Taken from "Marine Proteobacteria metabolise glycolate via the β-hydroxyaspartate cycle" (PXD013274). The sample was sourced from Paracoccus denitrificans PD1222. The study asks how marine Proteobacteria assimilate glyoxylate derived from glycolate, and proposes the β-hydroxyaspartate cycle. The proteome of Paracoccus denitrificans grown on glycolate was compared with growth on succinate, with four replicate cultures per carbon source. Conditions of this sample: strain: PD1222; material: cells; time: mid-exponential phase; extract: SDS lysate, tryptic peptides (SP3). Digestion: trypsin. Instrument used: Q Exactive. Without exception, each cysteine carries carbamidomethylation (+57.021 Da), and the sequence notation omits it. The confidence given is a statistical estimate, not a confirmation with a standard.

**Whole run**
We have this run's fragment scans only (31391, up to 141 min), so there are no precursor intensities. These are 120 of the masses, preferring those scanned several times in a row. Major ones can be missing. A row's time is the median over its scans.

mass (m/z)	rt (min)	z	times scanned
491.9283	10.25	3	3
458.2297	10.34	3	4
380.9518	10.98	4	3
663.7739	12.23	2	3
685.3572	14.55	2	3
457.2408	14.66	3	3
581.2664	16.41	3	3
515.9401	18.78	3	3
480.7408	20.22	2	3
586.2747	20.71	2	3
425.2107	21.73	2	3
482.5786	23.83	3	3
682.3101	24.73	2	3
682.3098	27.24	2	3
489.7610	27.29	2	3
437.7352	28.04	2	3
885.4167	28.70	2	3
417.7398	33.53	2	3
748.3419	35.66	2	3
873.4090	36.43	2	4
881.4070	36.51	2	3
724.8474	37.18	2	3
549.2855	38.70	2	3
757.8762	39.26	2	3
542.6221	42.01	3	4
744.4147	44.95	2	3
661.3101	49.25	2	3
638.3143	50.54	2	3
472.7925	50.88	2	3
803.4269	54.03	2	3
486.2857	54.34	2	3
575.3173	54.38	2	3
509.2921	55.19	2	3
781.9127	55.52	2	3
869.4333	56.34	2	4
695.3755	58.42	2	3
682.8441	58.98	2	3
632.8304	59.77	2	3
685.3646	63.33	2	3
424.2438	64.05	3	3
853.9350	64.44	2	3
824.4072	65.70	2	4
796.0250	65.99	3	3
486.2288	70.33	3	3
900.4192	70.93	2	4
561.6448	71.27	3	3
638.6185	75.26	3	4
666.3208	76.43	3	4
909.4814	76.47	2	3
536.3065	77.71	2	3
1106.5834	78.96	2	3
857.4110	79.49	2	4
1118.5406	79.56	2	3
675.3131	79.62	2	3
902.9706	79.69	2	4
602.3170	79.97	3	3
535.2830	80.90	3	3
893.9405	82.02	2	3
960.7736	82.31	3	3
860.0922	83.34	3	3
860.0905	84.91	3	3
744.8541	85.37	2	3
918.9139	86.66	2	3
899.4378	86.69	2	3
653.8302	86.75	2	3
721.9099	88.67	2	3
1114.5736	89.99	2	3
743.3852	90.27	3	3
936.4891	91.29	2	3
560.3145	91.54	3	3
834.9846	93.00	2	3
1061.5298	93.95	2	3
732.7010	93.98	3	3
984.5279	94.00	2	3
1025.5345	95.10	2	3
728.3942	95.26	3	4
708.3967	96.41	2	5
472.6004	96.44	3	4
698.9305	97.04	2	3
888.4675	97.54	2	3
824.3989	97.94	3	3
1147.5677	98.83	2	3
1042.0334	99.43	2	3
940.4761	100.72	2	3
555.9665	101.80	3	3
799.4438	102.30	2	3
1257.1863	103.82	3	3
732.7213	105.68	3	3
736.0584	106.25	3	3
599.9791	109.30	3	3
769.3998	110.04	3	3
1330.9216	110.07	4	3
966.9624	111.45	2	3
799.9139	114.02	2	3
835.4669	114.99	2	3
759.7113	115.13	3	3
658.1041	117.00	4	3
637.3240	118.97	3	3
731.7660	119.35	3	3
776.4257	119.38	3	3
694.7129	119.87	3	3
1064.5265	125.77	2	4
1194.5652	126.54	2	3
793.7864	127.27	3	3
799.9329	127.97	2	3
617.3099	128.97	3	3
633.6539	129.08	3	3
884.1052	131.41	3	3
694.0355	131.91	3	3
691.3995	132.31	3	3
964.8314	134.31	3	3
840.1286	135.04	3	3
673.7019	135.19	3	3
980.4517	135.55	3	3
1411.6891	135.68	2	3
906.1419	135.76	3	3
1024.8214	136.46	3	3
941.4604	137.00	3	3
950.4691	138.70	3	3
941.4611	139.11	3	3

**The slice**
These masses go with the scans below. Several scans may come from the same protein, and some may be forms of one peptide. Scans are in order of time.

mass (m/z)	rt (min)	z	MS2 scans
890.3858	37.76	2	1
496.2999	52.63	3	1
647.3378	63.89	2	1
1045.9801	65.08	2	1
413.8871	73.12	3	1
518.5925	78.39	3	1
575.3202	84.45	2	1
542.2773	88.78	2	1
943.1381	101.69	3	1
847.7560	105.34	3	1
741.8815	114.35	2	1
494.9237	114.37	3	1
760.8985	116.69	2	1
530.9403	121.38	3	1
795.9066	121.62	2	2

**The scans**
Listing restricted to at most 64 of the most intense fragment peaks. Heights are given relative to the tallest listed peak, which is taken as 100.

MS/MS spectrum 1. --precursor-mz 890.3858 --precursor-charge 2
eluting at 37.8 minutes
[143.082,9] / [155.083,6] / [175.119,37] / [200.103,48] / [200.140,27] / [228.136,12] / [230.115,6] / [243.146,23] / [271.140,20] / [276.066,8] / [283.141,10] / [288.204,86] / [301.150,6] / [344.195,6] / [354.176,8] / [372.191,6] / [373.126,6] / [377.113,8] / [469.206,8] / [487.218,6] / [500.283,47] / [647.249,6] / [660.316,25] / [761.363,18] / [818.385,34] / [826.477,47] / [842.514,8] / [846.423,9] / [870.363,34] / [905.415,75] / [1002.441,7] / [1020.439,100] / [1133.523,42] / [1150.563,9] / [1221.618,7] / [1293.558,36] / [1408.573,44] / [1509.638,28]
Peaks accounted for: y1 +R at 175.119 | y2 +L at 288.204 | y4 +PD at 500.283 | y5 +C at 660.316 | y6 +T at 761.363 | y7 +G at 818.385 | y8 +S at 905.415 | y9 +D at 1020.439 | y10 +I at 1133.523 | y11 +C at 1293.558 | y12 +D at 1408.573 | y13 +T at 1509.638 | b2 +AA at 143.082 | b3 +G at 200.103 | b4 +A at 271.140 | b5 +T at 372.191 | b6 +D at 487.218 | b7 +C at 647.249 | y9-H2O at 1002.441 | b5-H2O at 354.176 | b6-H2O at 469.206 | a4 at 243.146 | a5 at 344.195 | int(GAT) at 230.115 | int(DC) at 276.066 | int(AGAT) at 301.150 | int(TDC) at 377.113
Peptide call: AAGATDCIDSGTCPDLR
Confidence in the match: 99%
Lower-ranked matches: none

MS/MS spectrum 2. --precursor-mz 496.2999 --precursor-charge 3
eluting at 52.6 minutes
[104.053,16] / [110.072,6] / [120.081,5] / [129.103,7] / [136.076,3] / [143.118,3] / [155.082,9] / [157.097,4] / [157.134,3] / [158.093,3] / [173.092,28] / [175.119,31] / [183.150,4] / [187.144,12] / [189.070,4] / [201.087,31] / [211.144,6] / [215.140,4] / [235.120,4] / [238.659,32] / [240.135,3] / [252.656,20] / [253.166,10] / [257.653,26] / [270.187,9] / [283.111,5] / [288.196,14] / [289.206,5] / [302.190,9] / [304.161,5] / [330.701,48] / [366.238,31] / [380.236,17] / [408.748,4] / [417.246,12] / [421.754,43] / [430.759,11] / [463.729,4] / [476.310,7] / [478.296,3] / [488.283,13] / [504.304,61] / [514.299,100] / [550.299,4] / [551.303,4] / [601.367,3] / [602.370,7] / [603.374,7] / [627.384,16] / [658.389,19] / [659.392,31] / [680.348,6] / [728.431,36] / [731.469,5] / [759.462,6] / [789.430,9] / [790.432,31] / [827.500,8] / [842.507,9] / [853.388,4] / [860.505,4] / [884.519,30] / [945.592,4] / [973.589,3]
Peaks accounted for: y1 +R at 175.119 | y2 +E at 304.161 | y3 +L at 417.246 | y4 +P at 514.299 | y4++ at 257.653 | y5 +L at 627.384 | y6 +T at 728.431 | y7 +V at 827.500 | y8 +G at 884.519 | b4 at 504.304 | b4++ at 252.656 | b5 +V at 603.374 | b5++ at 302.190 | b6++ +G at 330.701 | b7 +V at 759.462 | b7++ at 380.236 | b8 +T at 860.505 | b8++ at 430.759 | b9 +L at 973.589 | y1-NH3 at 158.093 | b2-NH3 at 253.166 | b8-H2O at 842.507 | b8-H2O++ at 421.754 | b9-H2O++ at 478.296 | a4 at 476.310 | a7 at 731.469 | int(VG-CO) at 129.103 | int(VG) at 157.097 | int(LP-CO) at 183.150 | int(TL-CO) at 187.144 | int(LP) at 211.144 | int(TL) at 215.140 | int(PH) at 235.120 | immonium H at 110.072
Peptide call: LRPHVGVTLPLER
Confidence in the match: 99%
Lower-ranked matches: none
Further peaks fit a co-eluting peptide: AEMGLAELR (2+), giving b2 at 201.087 | y4 at 488.283 | y5 at 601.367 | y6 at 658.389 | y7 at 789.430

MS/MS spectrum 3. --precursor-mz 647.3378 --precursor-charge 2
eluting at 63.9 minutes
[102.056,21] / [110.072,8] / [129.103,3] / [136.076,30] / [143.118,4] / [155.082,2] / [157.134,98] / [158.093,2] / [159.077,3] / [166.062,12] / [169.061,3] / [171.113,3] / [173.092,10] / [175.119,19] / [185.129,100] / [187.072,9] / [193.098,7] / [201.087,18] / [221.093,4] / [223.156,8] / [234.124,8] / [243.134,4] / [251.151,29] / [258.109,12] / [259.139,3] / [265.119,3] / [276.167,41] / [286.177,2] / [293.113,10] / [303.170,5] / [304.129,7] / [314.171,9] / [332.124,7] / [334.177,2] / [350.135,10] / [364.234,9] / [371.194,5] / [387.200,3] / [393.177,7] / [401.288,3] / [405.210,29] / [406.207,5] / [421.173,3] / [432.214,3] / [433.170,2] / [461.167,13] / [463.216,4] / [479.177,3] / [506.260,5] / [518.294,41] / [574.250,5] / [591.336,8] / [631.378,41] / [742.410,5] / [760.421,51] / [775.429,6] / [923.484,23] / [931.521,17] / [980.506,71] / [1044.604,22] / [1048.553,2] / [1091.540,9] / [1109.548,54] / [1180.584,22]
Peaks accounted for: y1 +R at 175.119 | y2 +T at 276.167 | y3 +E at 405.210 | y4 +L at 518.294 | y5 +L at 631.378 | y6 +E at 760.421 | y7 +Y at 923.484 | y8 +G at 980.506 | y9 +E at 1109.548 | y10 +A at 1180.584 | b2 +LA at 185.129 | b3 +E at 314.171 | b4 +G at 371.194 | y1-NH3 at 158.093 | y2-NH3 at 259.139 | y3-H2O at 387.200 | y6-H2O at 742.410 | y9-H2O at 1091.540 | a2 at 157.134 | a3 at 286.177 | int(EG-CO) at 159.077 | int(EG-H2O) at 169.061 | int(AE-CO) at 173.092 | int(EG) at 187.072 | int(GY-CO) at 193.098 | int(AE) at 201.087 | int(GY) at 221.093 | int(EL) at 243.134 | int(AEG) at 258.109 | int(YE-CO) at 265.119 | int(YE) at 293.113 | int(EGY-H2O) at 332.124 | int(EGY) at 350.135 | int(AEGY) at 421.173 | int(GYEL) at 463.216 | int(EGYE) at 479.177 | immonium E at 102.056 | immonium Y at 136.076
Peptide call: LAEGYELLETR
Confidence in the match: 99%
Lower-ranked matches: none
Further peaks fit a co-eluting peptide: IHLGVTGTDLIR (2+), giving b2 at 251.151 | b3 at 364.234 | y3 at 401.288 | y7 at 775.429 | y9 at 931.521 | y10 at 1044.604

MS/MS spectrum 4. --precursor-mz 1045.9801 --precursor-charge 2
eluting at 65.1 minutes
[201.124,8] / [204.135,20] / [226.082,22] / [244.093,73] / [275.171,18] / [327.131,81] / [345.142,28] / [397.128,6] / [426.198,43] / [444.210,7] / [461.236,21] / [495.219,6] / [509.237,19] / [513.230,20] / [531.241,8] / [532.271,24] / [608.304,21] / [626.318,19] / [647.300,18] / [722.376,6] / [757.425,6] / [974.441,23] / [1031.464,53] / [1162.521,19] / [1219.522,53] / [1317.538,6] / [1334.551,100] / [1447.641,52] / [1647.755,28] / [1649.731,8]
Peaks accounted for: y2 +GK at 204.135 | y3 +A at 275.171 | y5 +GE at 461.236 | y6 +A at 532.271 | y7 +D at 647.300 | y10 +PTE at 974.441 | y11 +G at 1031.464 | y13 +GM at 1219.522 | y14 +D at 1334.551 | y15 +L at 1447.641 | y17 +SL at 1647.755 | b2 +NE at 244.093 | b3 +T at 345.142 | b4 +V at 444.210 | b5 +S at 531.241 | y14-NH3 at 1317.538 | b2-H2O at 226.082 | b3-H2O at 327.131 | b4-H2O at 426.198 | b5-H2O at 513.230 | b6-H2O at 626.318 | int(TV) at 201.124
Peptide call: NETVSLLDGMGPTEDAGEAGK
Confidence in the match: 98%
Lower-ranked matches: none

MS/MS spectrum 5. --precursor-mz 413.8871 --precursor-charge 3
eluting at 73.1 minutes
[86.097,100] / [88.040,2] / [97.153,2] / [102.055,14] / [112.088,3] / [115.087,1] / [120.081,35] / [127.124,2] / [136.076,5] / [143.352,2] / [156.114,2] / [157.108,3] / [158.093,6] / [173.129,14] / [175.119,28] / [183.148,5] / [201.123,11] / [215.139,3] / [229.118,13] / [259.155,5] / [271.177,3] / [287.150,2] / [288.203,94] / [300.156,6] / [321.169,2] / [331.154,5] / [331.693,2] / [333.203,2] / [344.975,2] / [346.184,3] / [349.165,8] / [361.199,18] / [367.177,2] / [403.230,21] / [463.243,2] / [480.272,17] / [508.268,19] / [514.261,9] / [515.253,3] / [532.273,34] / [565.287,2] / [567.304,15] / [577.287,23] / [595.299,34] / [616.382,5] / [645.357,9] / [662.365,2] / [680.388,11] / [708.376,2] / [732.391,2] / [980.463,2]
Peaks accounted for: y1 +R at 175.119 | y2 +I at 288.203 | y3 +D at 403.230 | y4 +E at 532.273 | y5 +L at 645.357 | y6 +S at 732.391 | b3 +RFG at 361.199 | b4 +F at 508.268 | b5 +S at 595.299 | b6 +L at 708.376 | y1-H2O at 157.108 | y1-NH3 at 158.093 | y2-NH3 at 271.177 | y4-H2O at 514.261 | b2-NH3 at 287.150 | b5-H2O at 577.287 | b6-NH3++ at 346.184 | a3 at 333.203 | a4 at 480.272 | a5 at 567.304 | a6 at 680.388 | int(SL-CO) at 173.129 | int(SL) at 201.123 | int(DI) at 229.118 | immonium L/I at 86.097 | immonium D at 88.040 | immonium E at 102.055 | immonium R-NH3 at 112.088 | immonium F at 120.081
Peptide call: RFGFSLEDIR
Confidence in the match: 99%
Lower-ranked matches: none

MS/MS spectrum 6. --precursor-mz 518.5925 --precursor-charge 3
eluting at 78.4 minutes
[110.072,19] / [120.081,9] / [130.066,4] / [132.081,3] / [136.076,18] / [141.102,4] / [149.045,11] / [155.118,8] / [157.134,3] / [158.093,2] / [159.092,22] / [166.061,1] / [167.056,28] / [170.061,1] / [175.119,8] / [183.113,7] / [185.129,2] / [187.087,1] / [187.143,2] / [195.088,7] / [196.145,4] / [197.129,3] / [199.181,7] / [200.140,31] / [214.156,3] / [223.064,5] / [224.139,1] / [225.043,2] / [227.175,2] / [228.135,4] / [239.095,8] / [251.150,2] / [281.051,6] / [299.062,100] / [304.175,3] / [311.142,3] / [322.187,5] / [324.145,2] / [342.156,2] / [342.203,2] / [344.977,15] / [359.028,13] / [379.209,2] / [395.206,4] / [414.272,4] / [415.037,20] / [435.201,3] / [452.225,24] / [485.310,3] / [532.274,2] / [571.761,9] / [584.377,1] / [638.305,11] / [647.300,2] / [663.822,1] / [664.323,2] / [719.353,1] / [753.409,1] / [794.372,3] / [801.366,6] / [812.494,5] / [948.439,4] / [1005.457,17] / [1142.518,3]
Peaks accounted for: y1 +R at 175.119 | y3 +GY at 395.206 | y4 +G at 452.225 | y5 +W at 638.305 | y6 +Y at 801.366 | y7 +F at 948.439 | y8 +G at 1005.457 | y9 +H at 1142.518 | y9++ at 571.761 | y11++ +AI at 663.822 | b2 +NI at 228.135 | b7 at 753.409 | y1-NH3 at 158.093 | y4-NH3 at 435.201 | y5-NH3++ at 311.142 | a2 at 200.140 | int(AIH) at 322.187 | int(HGF) at 342.156 | int(AIHG) at 379.209 | immonium H at 110.072 | immonium F at 120.081 | immonium Y at 136.076 | immonium W at 159.092
Peptide call: NIAIHGFYWGGYR
Confidence in the match: 99%
Lower-ranked matches: none

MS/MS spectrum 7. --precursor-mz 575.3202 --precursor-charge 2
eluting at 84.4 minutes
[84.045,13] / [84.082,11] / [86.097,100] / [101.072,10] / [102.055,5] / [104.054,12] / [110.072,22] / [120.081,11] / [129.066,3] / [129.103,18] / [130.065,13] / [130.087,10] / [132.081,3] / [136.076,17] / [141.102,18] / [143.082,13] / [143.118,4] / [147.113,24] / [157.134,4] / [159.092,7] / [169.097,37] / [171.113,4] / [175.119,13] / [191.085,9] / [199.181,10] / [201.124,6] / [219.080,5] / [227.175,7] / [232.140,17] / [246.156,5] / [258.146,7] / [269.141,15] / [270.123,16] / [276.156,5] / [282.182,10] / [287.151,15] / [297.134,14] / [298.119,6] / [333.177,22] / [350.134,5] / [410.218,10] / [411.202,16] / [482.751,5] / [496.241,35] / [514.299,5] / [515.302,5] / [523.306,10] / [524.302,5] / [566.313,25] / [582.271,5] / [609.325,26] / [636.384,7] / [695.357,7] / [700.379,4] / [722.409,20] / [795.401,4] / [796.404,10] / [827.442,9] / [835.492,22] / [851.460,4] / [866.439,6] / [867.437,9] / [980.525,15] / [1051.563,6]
Peaks accounted for: y1 +K at 147.113 | y2 +E at 276.156 | y3 +G at 333.177 | y4 +Y at 496.241 | y5 +I at 609.325 | y6 +L at 722.409 | y7 +L at 835.492 | y1-H2O at 129.103 | y1-NH3 at 130.087 | y2-H2O at 258.146 | b2-H2O at 297.134 | b2-NH3 at 298.119 | b3-H2O at 410.218 | b3-NH3 at 411.202 | b4-H2O at 523.306 | b5-H2O at 636.384 | a1 at 101.072 | a2 at 287.151 | p-H2O++ at 566.313 | int(LL-CO) at 199.181 | int(LL) at 227.175 | int(YGE) at 350.134 | immonium E-H2O at 84.045 | immonium K-NH3 at 84.082 | immonium L/I at 86.097 | immonium E at 102.055 | immonium Y at 136.076 | immonium W at 159.092
Peptide call: QWLLIYGEK
Confidence in the match: 99%
Lower-ranked matches: none

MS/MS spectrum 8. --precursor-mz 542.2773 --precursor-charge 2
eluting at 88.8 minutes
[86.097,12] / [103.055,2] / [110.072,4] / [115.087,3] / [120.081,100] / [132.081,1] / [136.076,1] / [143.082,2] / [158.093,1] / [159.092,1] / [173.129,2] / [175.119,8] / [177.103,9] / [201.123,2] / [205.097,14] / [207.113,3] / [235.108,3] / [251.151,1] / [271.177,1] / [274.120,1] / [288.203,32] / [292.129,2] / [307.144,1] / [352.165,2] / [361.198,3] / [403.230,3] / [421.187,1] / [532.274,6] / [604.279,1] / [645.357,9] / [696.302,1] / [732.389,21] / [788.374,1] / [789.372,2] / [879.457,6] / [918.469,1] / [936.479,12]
Relative to scan 5, this peptide measures about 156.10 Da lighter. Shared peaks include scan 5's y1, y2, y3, y4, y5 and y6. Moved by the same mass: scan 5's b3 to 205.097 (b2 here), b4 to 352.165 (b3 here).
Peaks accounted for: y1 +R at 175.119 | y2 +I at 288.203 | y3 +D at 403.230 | y4 +E at 532.274 | y5 +L at 645.357 | y6 +S at 732.389 | y7 +F at 879.457 | y8 +G at 936.479 | b2 +FG at 205.097 | b3 +F at 352.165 | y1-NH3 at 158.093 | y2-NH3 at 271.177 | y8-H2O at 918.469 | b4-H2O at 421.187 | a2 at 177.103 | int(SL-CO) at 173.129 | int(SL) at 201.123 | int(FS-CO) at 207.113 | int(FS) at 235.108 | int(GFS-H2O) at 274.120 | int(GFS) at 292.129 | immonium L/I at 86.097 | immonium F at 120.081
Peptide call: FGFSLEDIR
Confidence in the match: 99%
Lower-ranked matches: none

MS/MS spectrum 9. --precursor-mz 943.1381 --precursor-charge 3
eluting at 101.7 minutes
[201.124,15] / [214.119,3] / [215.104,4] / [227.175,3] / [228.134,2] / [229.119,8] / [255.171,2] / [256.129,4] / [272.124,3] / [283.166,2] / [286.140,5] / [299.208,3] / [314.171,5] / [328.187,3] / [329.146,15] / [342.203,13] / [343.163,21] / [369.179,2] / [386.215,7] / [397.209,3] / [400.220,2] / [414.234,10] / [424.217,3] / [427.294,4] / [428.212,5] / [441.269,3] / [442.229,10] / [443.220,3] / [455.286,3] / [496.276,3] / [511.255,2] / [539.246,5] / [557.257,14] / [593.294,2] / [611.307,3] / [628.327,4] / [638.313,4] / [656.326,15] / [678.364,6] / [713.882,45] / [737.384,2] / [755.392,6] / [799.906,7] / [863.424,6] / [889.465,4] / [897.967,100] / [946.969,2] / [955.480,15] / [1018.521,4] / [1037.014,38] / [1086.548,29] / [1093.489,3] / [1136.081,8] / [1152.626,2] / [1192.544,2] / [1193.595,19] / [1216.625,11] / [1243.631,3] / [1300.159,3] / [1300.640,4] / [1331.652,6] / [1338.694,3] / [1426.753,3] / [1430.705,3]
Peaks accounted for: y4 at 386.215 | y14++ at 678.364 | y15 +A at 1426.753 | y15++ at 713.882 | y17++ +GD at 799.906 | y19++ +PV at 897.967 | y20++ +D at 955.480 | y21++ +Y at 1037.014 | y22++ +V at 1086.548 | y23++ +V at 1136.081 | y24++ +D at 1193.595 | y27++ +GGV at 1300.159 | b2 +DL at 229.119 | b3 +G at 286.140 | b4 +G at 343.163 | b5 +V at 442.229 | b6 +D at 557.257 | b7 +V at 656.326 | b8 +V at 755.392 | y14-NH3 at 1338.694 | y20-NH3++ at 946.969 | b5-H2O at 424.217 | b6-H2O at 539.246 | b7-H2O at 638.313 | b8-H2O at 737.384 | a2 at 201.124 | a5 at 414.234 | a7 at 628.327 | int(GGV) at 214.119 | int(VD) at 215.104 | int(LGG) at 228.134 | int(GVD) at 272.124 | int(VDV) at 314.171 | int(GGVD) at 329.146 | int(DPVG) at 369.179
Peptide call: DLGGVDVVYDPVGDAPGEAAFGALRPGGR
Confidence in the match: 90%
Lower-ranked matches: none
Further peaks fit a co-eluting peptide: LLDIVDPTPQTVDALM(ox)K (2+), giving b2 at 227.175 | b3 at 342.203 | b4 at 455.286 | y5 at 593.294 | y9 at 1018.521 | y11 at 1216.625 | y12 at 1331.652

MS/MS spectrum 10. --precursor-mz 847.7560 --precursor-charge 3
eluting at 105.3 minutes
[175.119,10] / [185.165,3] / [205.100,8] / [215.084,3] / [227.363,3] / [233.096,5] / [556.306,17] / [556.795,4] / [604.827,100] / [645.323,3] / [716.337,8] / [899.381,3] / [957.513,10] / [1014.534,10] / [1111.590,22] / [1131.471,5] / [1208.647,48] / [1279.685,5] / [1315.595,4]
Peaks accounted for: y1 +R at 175.119 | y9 at 957.513 | y10 +G at 1014.534 | y11 +P at 1111.590 | y11++ at 556.306 | y12 +P at 1208.647 | y12++ at 604.827 | y13 +A at 1279.685 | b2 +TM at 233.096 | b2-H2O at 215.084 | b12-H2O at 1131.471 | b14-H2O at 1315.595 | a2 at 205.100
Peptide call: TMSGSPVAGEMTLAPPGPGEVLVGMR
Confidence in the match: 90%
Lower-ranked matches: none

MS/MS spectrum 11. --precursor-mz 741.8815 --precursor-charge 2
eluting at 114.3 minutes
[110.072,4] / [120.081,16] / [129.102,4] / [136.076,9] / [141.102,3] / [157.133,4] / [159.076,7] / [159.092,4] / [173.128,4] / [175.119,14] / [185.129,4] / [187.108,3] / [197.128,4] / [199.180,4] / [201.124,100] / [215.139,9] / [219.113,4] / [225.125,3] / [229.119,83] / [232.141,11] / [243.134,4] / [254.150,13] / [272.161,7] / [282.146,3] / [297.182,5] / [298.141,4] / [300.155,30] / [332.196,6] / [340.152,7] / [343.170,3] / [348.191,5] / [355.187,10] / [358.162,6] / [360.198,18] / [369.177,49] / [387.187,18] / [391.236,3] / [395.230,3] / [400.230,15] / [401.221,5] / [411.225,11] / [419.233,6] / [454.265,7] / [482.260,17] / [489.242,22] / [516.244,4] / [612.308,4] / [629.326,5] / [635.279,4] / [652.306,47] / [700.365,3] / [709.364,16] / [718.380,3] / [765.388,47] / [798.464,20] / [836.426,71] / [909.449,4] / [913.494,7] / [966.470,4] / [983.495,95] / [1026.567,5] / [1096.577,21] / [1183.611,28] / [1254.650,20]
Peaks accounted for: y1 +R at 175.119 | y2 +G at 232.141 | y3 +Q at 360.198 | y4 +E at 489.242 | y5 +Y at 652.306 | y6 +L at 765.388 | y7 +A at 836.426 | y8 +F at 983.495 | y9 +L at 1096.577 | y10 +S at 1183.611 | y11 +A at 1254.650 | b2 +DI at 229.119 | b3 +A at 300.155 | b4 +S at 387.187 | b7 +LFA at 718.380 | y3-NH3 at 343.170 | y5-NH3 at 635.279 | y8-NH3 at 966.470 | b3-H2O at 282.146 | b4-H2O at 369.177 | b5-H2O at 482.260 | b6-H2O at 629.326 | b7-H2O at 700.365 | a2 at 201.124 | a3 at 272.161 | int(IA-CO) at 157.133 | int(AS) at 159.076 | int(IA) at 185.129 | int(FA) at 219.113 | int(LFA) at 332.196 | int(SLF) at 348.191 | int(ASLF) at 419.233 | immonium F at 120.081 | immonium Y at 136.076
Peptide call: DIASLFALYEQGR
Confidence in the match: 99%
Lower-ranked matches: none
Further peaks fit a co-eluting peptide: EIDVIDPWLNLR (2+), giving b2 at 243.134 | b3 at 358.162 | y6 at 798.464 | y7 at 913.494 | y8 at 1026.567

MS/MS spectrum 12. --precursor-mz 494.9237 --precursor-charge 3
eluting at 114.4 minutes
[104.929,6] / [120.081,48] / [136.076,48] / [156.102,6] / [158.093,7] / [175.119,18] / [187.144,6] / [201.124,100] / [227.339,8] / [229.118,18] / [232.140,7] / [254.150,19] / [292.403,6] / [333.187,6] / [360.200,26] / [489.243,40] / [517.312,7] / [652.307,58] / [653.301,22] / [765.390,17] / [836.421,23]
Same neutral mass as scan 11, in a different charge state and at about the same time. The peaks in common include scan 11's b2, y1, y2, y3, y4, y5, y6 and y7.
Peaks accounted for: y1 +R at 175.119 | y2 +G at 232.140 | y3 +Q at 360.200 | y4 +E at 489.243 | y5 +Y at 652.307 | y6 +L at 765.390 | y7 +A at 836.421 | b2 +DI at 229.118 | y1-NH3 at 158.093 | a2 at 201.124 | immonium F at 120.081 | immonium Y at 136.076
Peptide call: DIASLFALYEQGR
Confidence in the match: 99%
Lower-ranked matches: none

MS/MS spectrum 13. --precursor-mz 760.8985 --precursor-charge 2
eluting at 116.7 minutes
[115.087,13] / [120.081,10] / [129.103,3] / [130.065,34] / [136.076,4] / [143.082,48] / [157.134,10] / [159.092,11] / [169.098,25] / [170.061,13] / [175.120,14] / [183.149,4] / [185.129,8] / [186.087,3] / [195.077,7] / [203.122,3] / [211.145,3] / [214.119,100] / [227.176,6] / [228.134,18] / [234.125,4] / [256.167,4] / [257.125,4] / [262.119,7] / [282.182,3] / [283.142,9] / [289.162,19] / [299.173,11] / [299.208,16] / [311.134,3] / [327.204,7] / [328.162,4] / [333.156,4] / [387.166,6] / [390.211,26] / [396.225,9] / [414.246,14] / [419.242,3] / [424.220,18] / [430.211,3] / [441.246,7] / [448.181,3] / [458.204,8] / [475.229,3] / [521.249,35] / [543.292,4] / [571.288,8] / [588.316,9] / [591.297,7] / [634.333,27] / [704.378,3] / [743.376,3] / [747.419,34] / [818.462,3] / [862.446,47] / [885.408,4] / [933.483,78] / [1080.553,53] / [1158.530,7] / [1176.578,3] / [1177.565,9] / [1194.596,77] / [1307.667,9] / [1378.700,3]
Peaks accounted for: y1 +R at 175.120 | y3 +GG at 289.162 | y4 +T at 390.211 | y5 +M at 521.249 | y6 +L at 634.333 | y7 +L at 747.419 | y8 +D at 862.446 | y9 +A at 933.483 | y10 +F at 1080.553 | y11 +N at 1194.596 | y12 +L at 1307.667 | b2 +AA at 143.082 | b3 +A at 214.119 | b4 +L at 327.204 | b5 +N at 441.246 | b6 +F at 588.316 | y11-H2O at 1176.578 | y11-NH3 at 1177.565 | b5-NH3 at 424.220 | b6-NH3 at 571.288 | a2 at 115.087 | a4 at 299.208 | int(AL-CO) at 157.134 | int(AL) at 185.129 | int(LL) at 227.176 | int(LN) at 228.134 | int(NF-CO) at 234.125 | int(AAL) at 256.167 | int(NF) at 262.119 | int(ALN) at 299.173 | int(NFA) at 333.156 | int(NFAD) at 448.181 | immonium F at 120.081
Peptide call: AAALNFADLLMTGGR
Confidence in the match: 99%
Lower-ranked matches: none

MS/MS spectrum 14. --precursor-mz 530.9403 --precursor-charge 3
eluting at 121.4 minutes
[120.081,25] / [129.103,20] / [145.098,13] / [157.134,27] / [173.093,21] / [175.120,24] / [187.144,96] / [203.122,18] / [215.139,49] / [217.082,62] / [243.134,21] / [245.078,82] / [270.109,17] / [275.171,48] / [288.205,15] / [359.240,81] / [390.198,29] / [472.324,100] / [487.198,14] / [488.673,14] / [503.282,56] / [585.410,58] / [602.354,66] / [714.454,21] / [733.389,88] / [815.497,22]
Peaks accounted for: y1 +R at 175.120 | y2 +L at 288.205 | y3 +A at 359.240 | y4 +L at 472.324 | y5 +L at 585.410 | y6 +E at 714.454 | y7 +T at 815.497 | b2 +DE at 245.078 | b4 +LE at 487.198 | a2 at 217.082 | int(EL) at 243.134
Peptide call: DELEASMTELLALR
Confidence in the match: 99%
Lower-ranked matches: none
Further peaks fit a co-eluting peptide: TLTAVDAAIMVIDGAK (3+), giving b2 at 215.139 | y3 at 275.171 | y4 at 390.198 | y5 at 503.282 | y6 at 602.354 | y7 at 733.389

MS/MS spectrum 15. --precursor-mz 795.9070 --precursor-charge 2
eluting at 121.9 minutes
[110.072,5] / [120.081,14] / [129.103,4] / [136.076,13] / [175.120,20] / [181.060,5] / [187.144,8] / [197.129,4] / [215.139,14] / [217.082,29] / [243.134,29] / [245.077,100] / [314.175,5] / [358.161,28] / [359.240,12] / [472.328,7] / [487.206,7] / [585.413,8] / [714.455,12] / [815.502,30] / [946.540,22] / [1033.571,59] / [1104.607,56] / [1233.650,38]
The same neutral mass as scan 14, in a different charge state and at about the same time. The peaks in common include scan 14's b2, b4, y1, y3, y4, y5, y6 and y7.
Peaks accounted for: y1 +R at 175.120 | y3 +AL at 359.240 | y4 +L at 472.328 | y5 +L at 585.413 | y6 +E at 714.455 | y7 +T at 815.502 | y8 +M at 946.540 | y9 +S at 1033.571 | y10 +A at 1104.607 | y11 +E at 1233.650 | b2 +DE at 245.077 | b3 +L at 358.161 | b4 +E at 487.206 | a2 at 217.082 | int(EL-CO) at 215.139 | int(EL) at 243.134
Peptide call: DELEASMTELLALR
Confidence in the match: 99%
Lower-ranked matches: none

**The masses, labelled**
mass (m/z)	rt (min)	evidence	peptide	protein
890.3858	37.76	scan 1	AAGATDCIDSGTCPDLR	Alcohol dehydrogenase, zinc-binding domain protein (A1B1U6)
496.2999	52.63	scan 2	LRPHVGVTLPLER	Alcohol dehydrogenase, zinc-binding domain protein (A1B1U6)
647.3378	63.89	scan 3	LAEGYELLETR	Alcohol dehydrogenase, zinc-binding domain protein (A1B1U6)
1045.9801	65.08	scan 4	NETVSLLDGMGPTEDAGEAGK	Transcriptional regulator, MerR family (A1B606)
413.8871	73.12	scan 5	RFGFSLEDIR	Transcriptional regulator, MerR family (A1B606)
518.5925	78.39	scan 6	NIAIHGFYWGGYR	Alcohol dehydrogenase, zinc-binding domain protein (A1B1U6)
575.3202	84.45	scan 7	QWLLIYGEK	Transcriptional regulator, MerR family (A1B606)
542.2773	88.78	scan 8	FGFSLEDIR	Transcriptional regulator, MerR family (A1B606)
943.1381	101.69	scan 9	DLGGVDVVYDPVGDAPGEAAFGALRPGGR	Alcohol dehydrogenase, zinc-binding domain protein (A1B1U6)
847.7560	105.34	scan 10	TMSGSPVAGEMTLAPPGPGEVLVGMR	Alcohol dehydrogenase, zinc-binding domain protein (A1B1U6)
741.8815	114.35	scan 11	DIASLFALYEQGR	Alcohol dehydrogenase, zinc-binding domain protein (A1B1U6)
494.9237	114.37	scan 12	DIASLFALYEQGR	Alcohol dehydrogenase, zinc-binding domain protein (A1B1U6)
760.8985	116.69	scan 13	AAALNFADLLMTGGR	Alcohol dehydrogenase, zinc-binding domain protein (A1B1U6)
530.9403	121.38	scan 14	DELEASMTELLALR	Transcriptional regulator, MerR family (A1B606)
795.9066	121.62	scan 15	DELEASMTELLALR	Transcriptional regulator, MerR family (A1B606)

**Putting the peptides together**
- Scans 1, 2, 3, 6, 9, 10, 11, 12 and 13: 8 peptides of Alcohol dehydrogenase, zinc-binding domain protein (Pden_1389, A1B1U6). These scans cover residues 12-52, 182-198, 203-231, 254-266 and 276-312 of its 322 residues.
- Scans 4, 5, 7, 8, 14 and 15: 5 peptides of Transcriptional regulator, MerR family (Pden_2866, A1B606). These scans cover residues 59-77 and 102-136 of its 138 residues.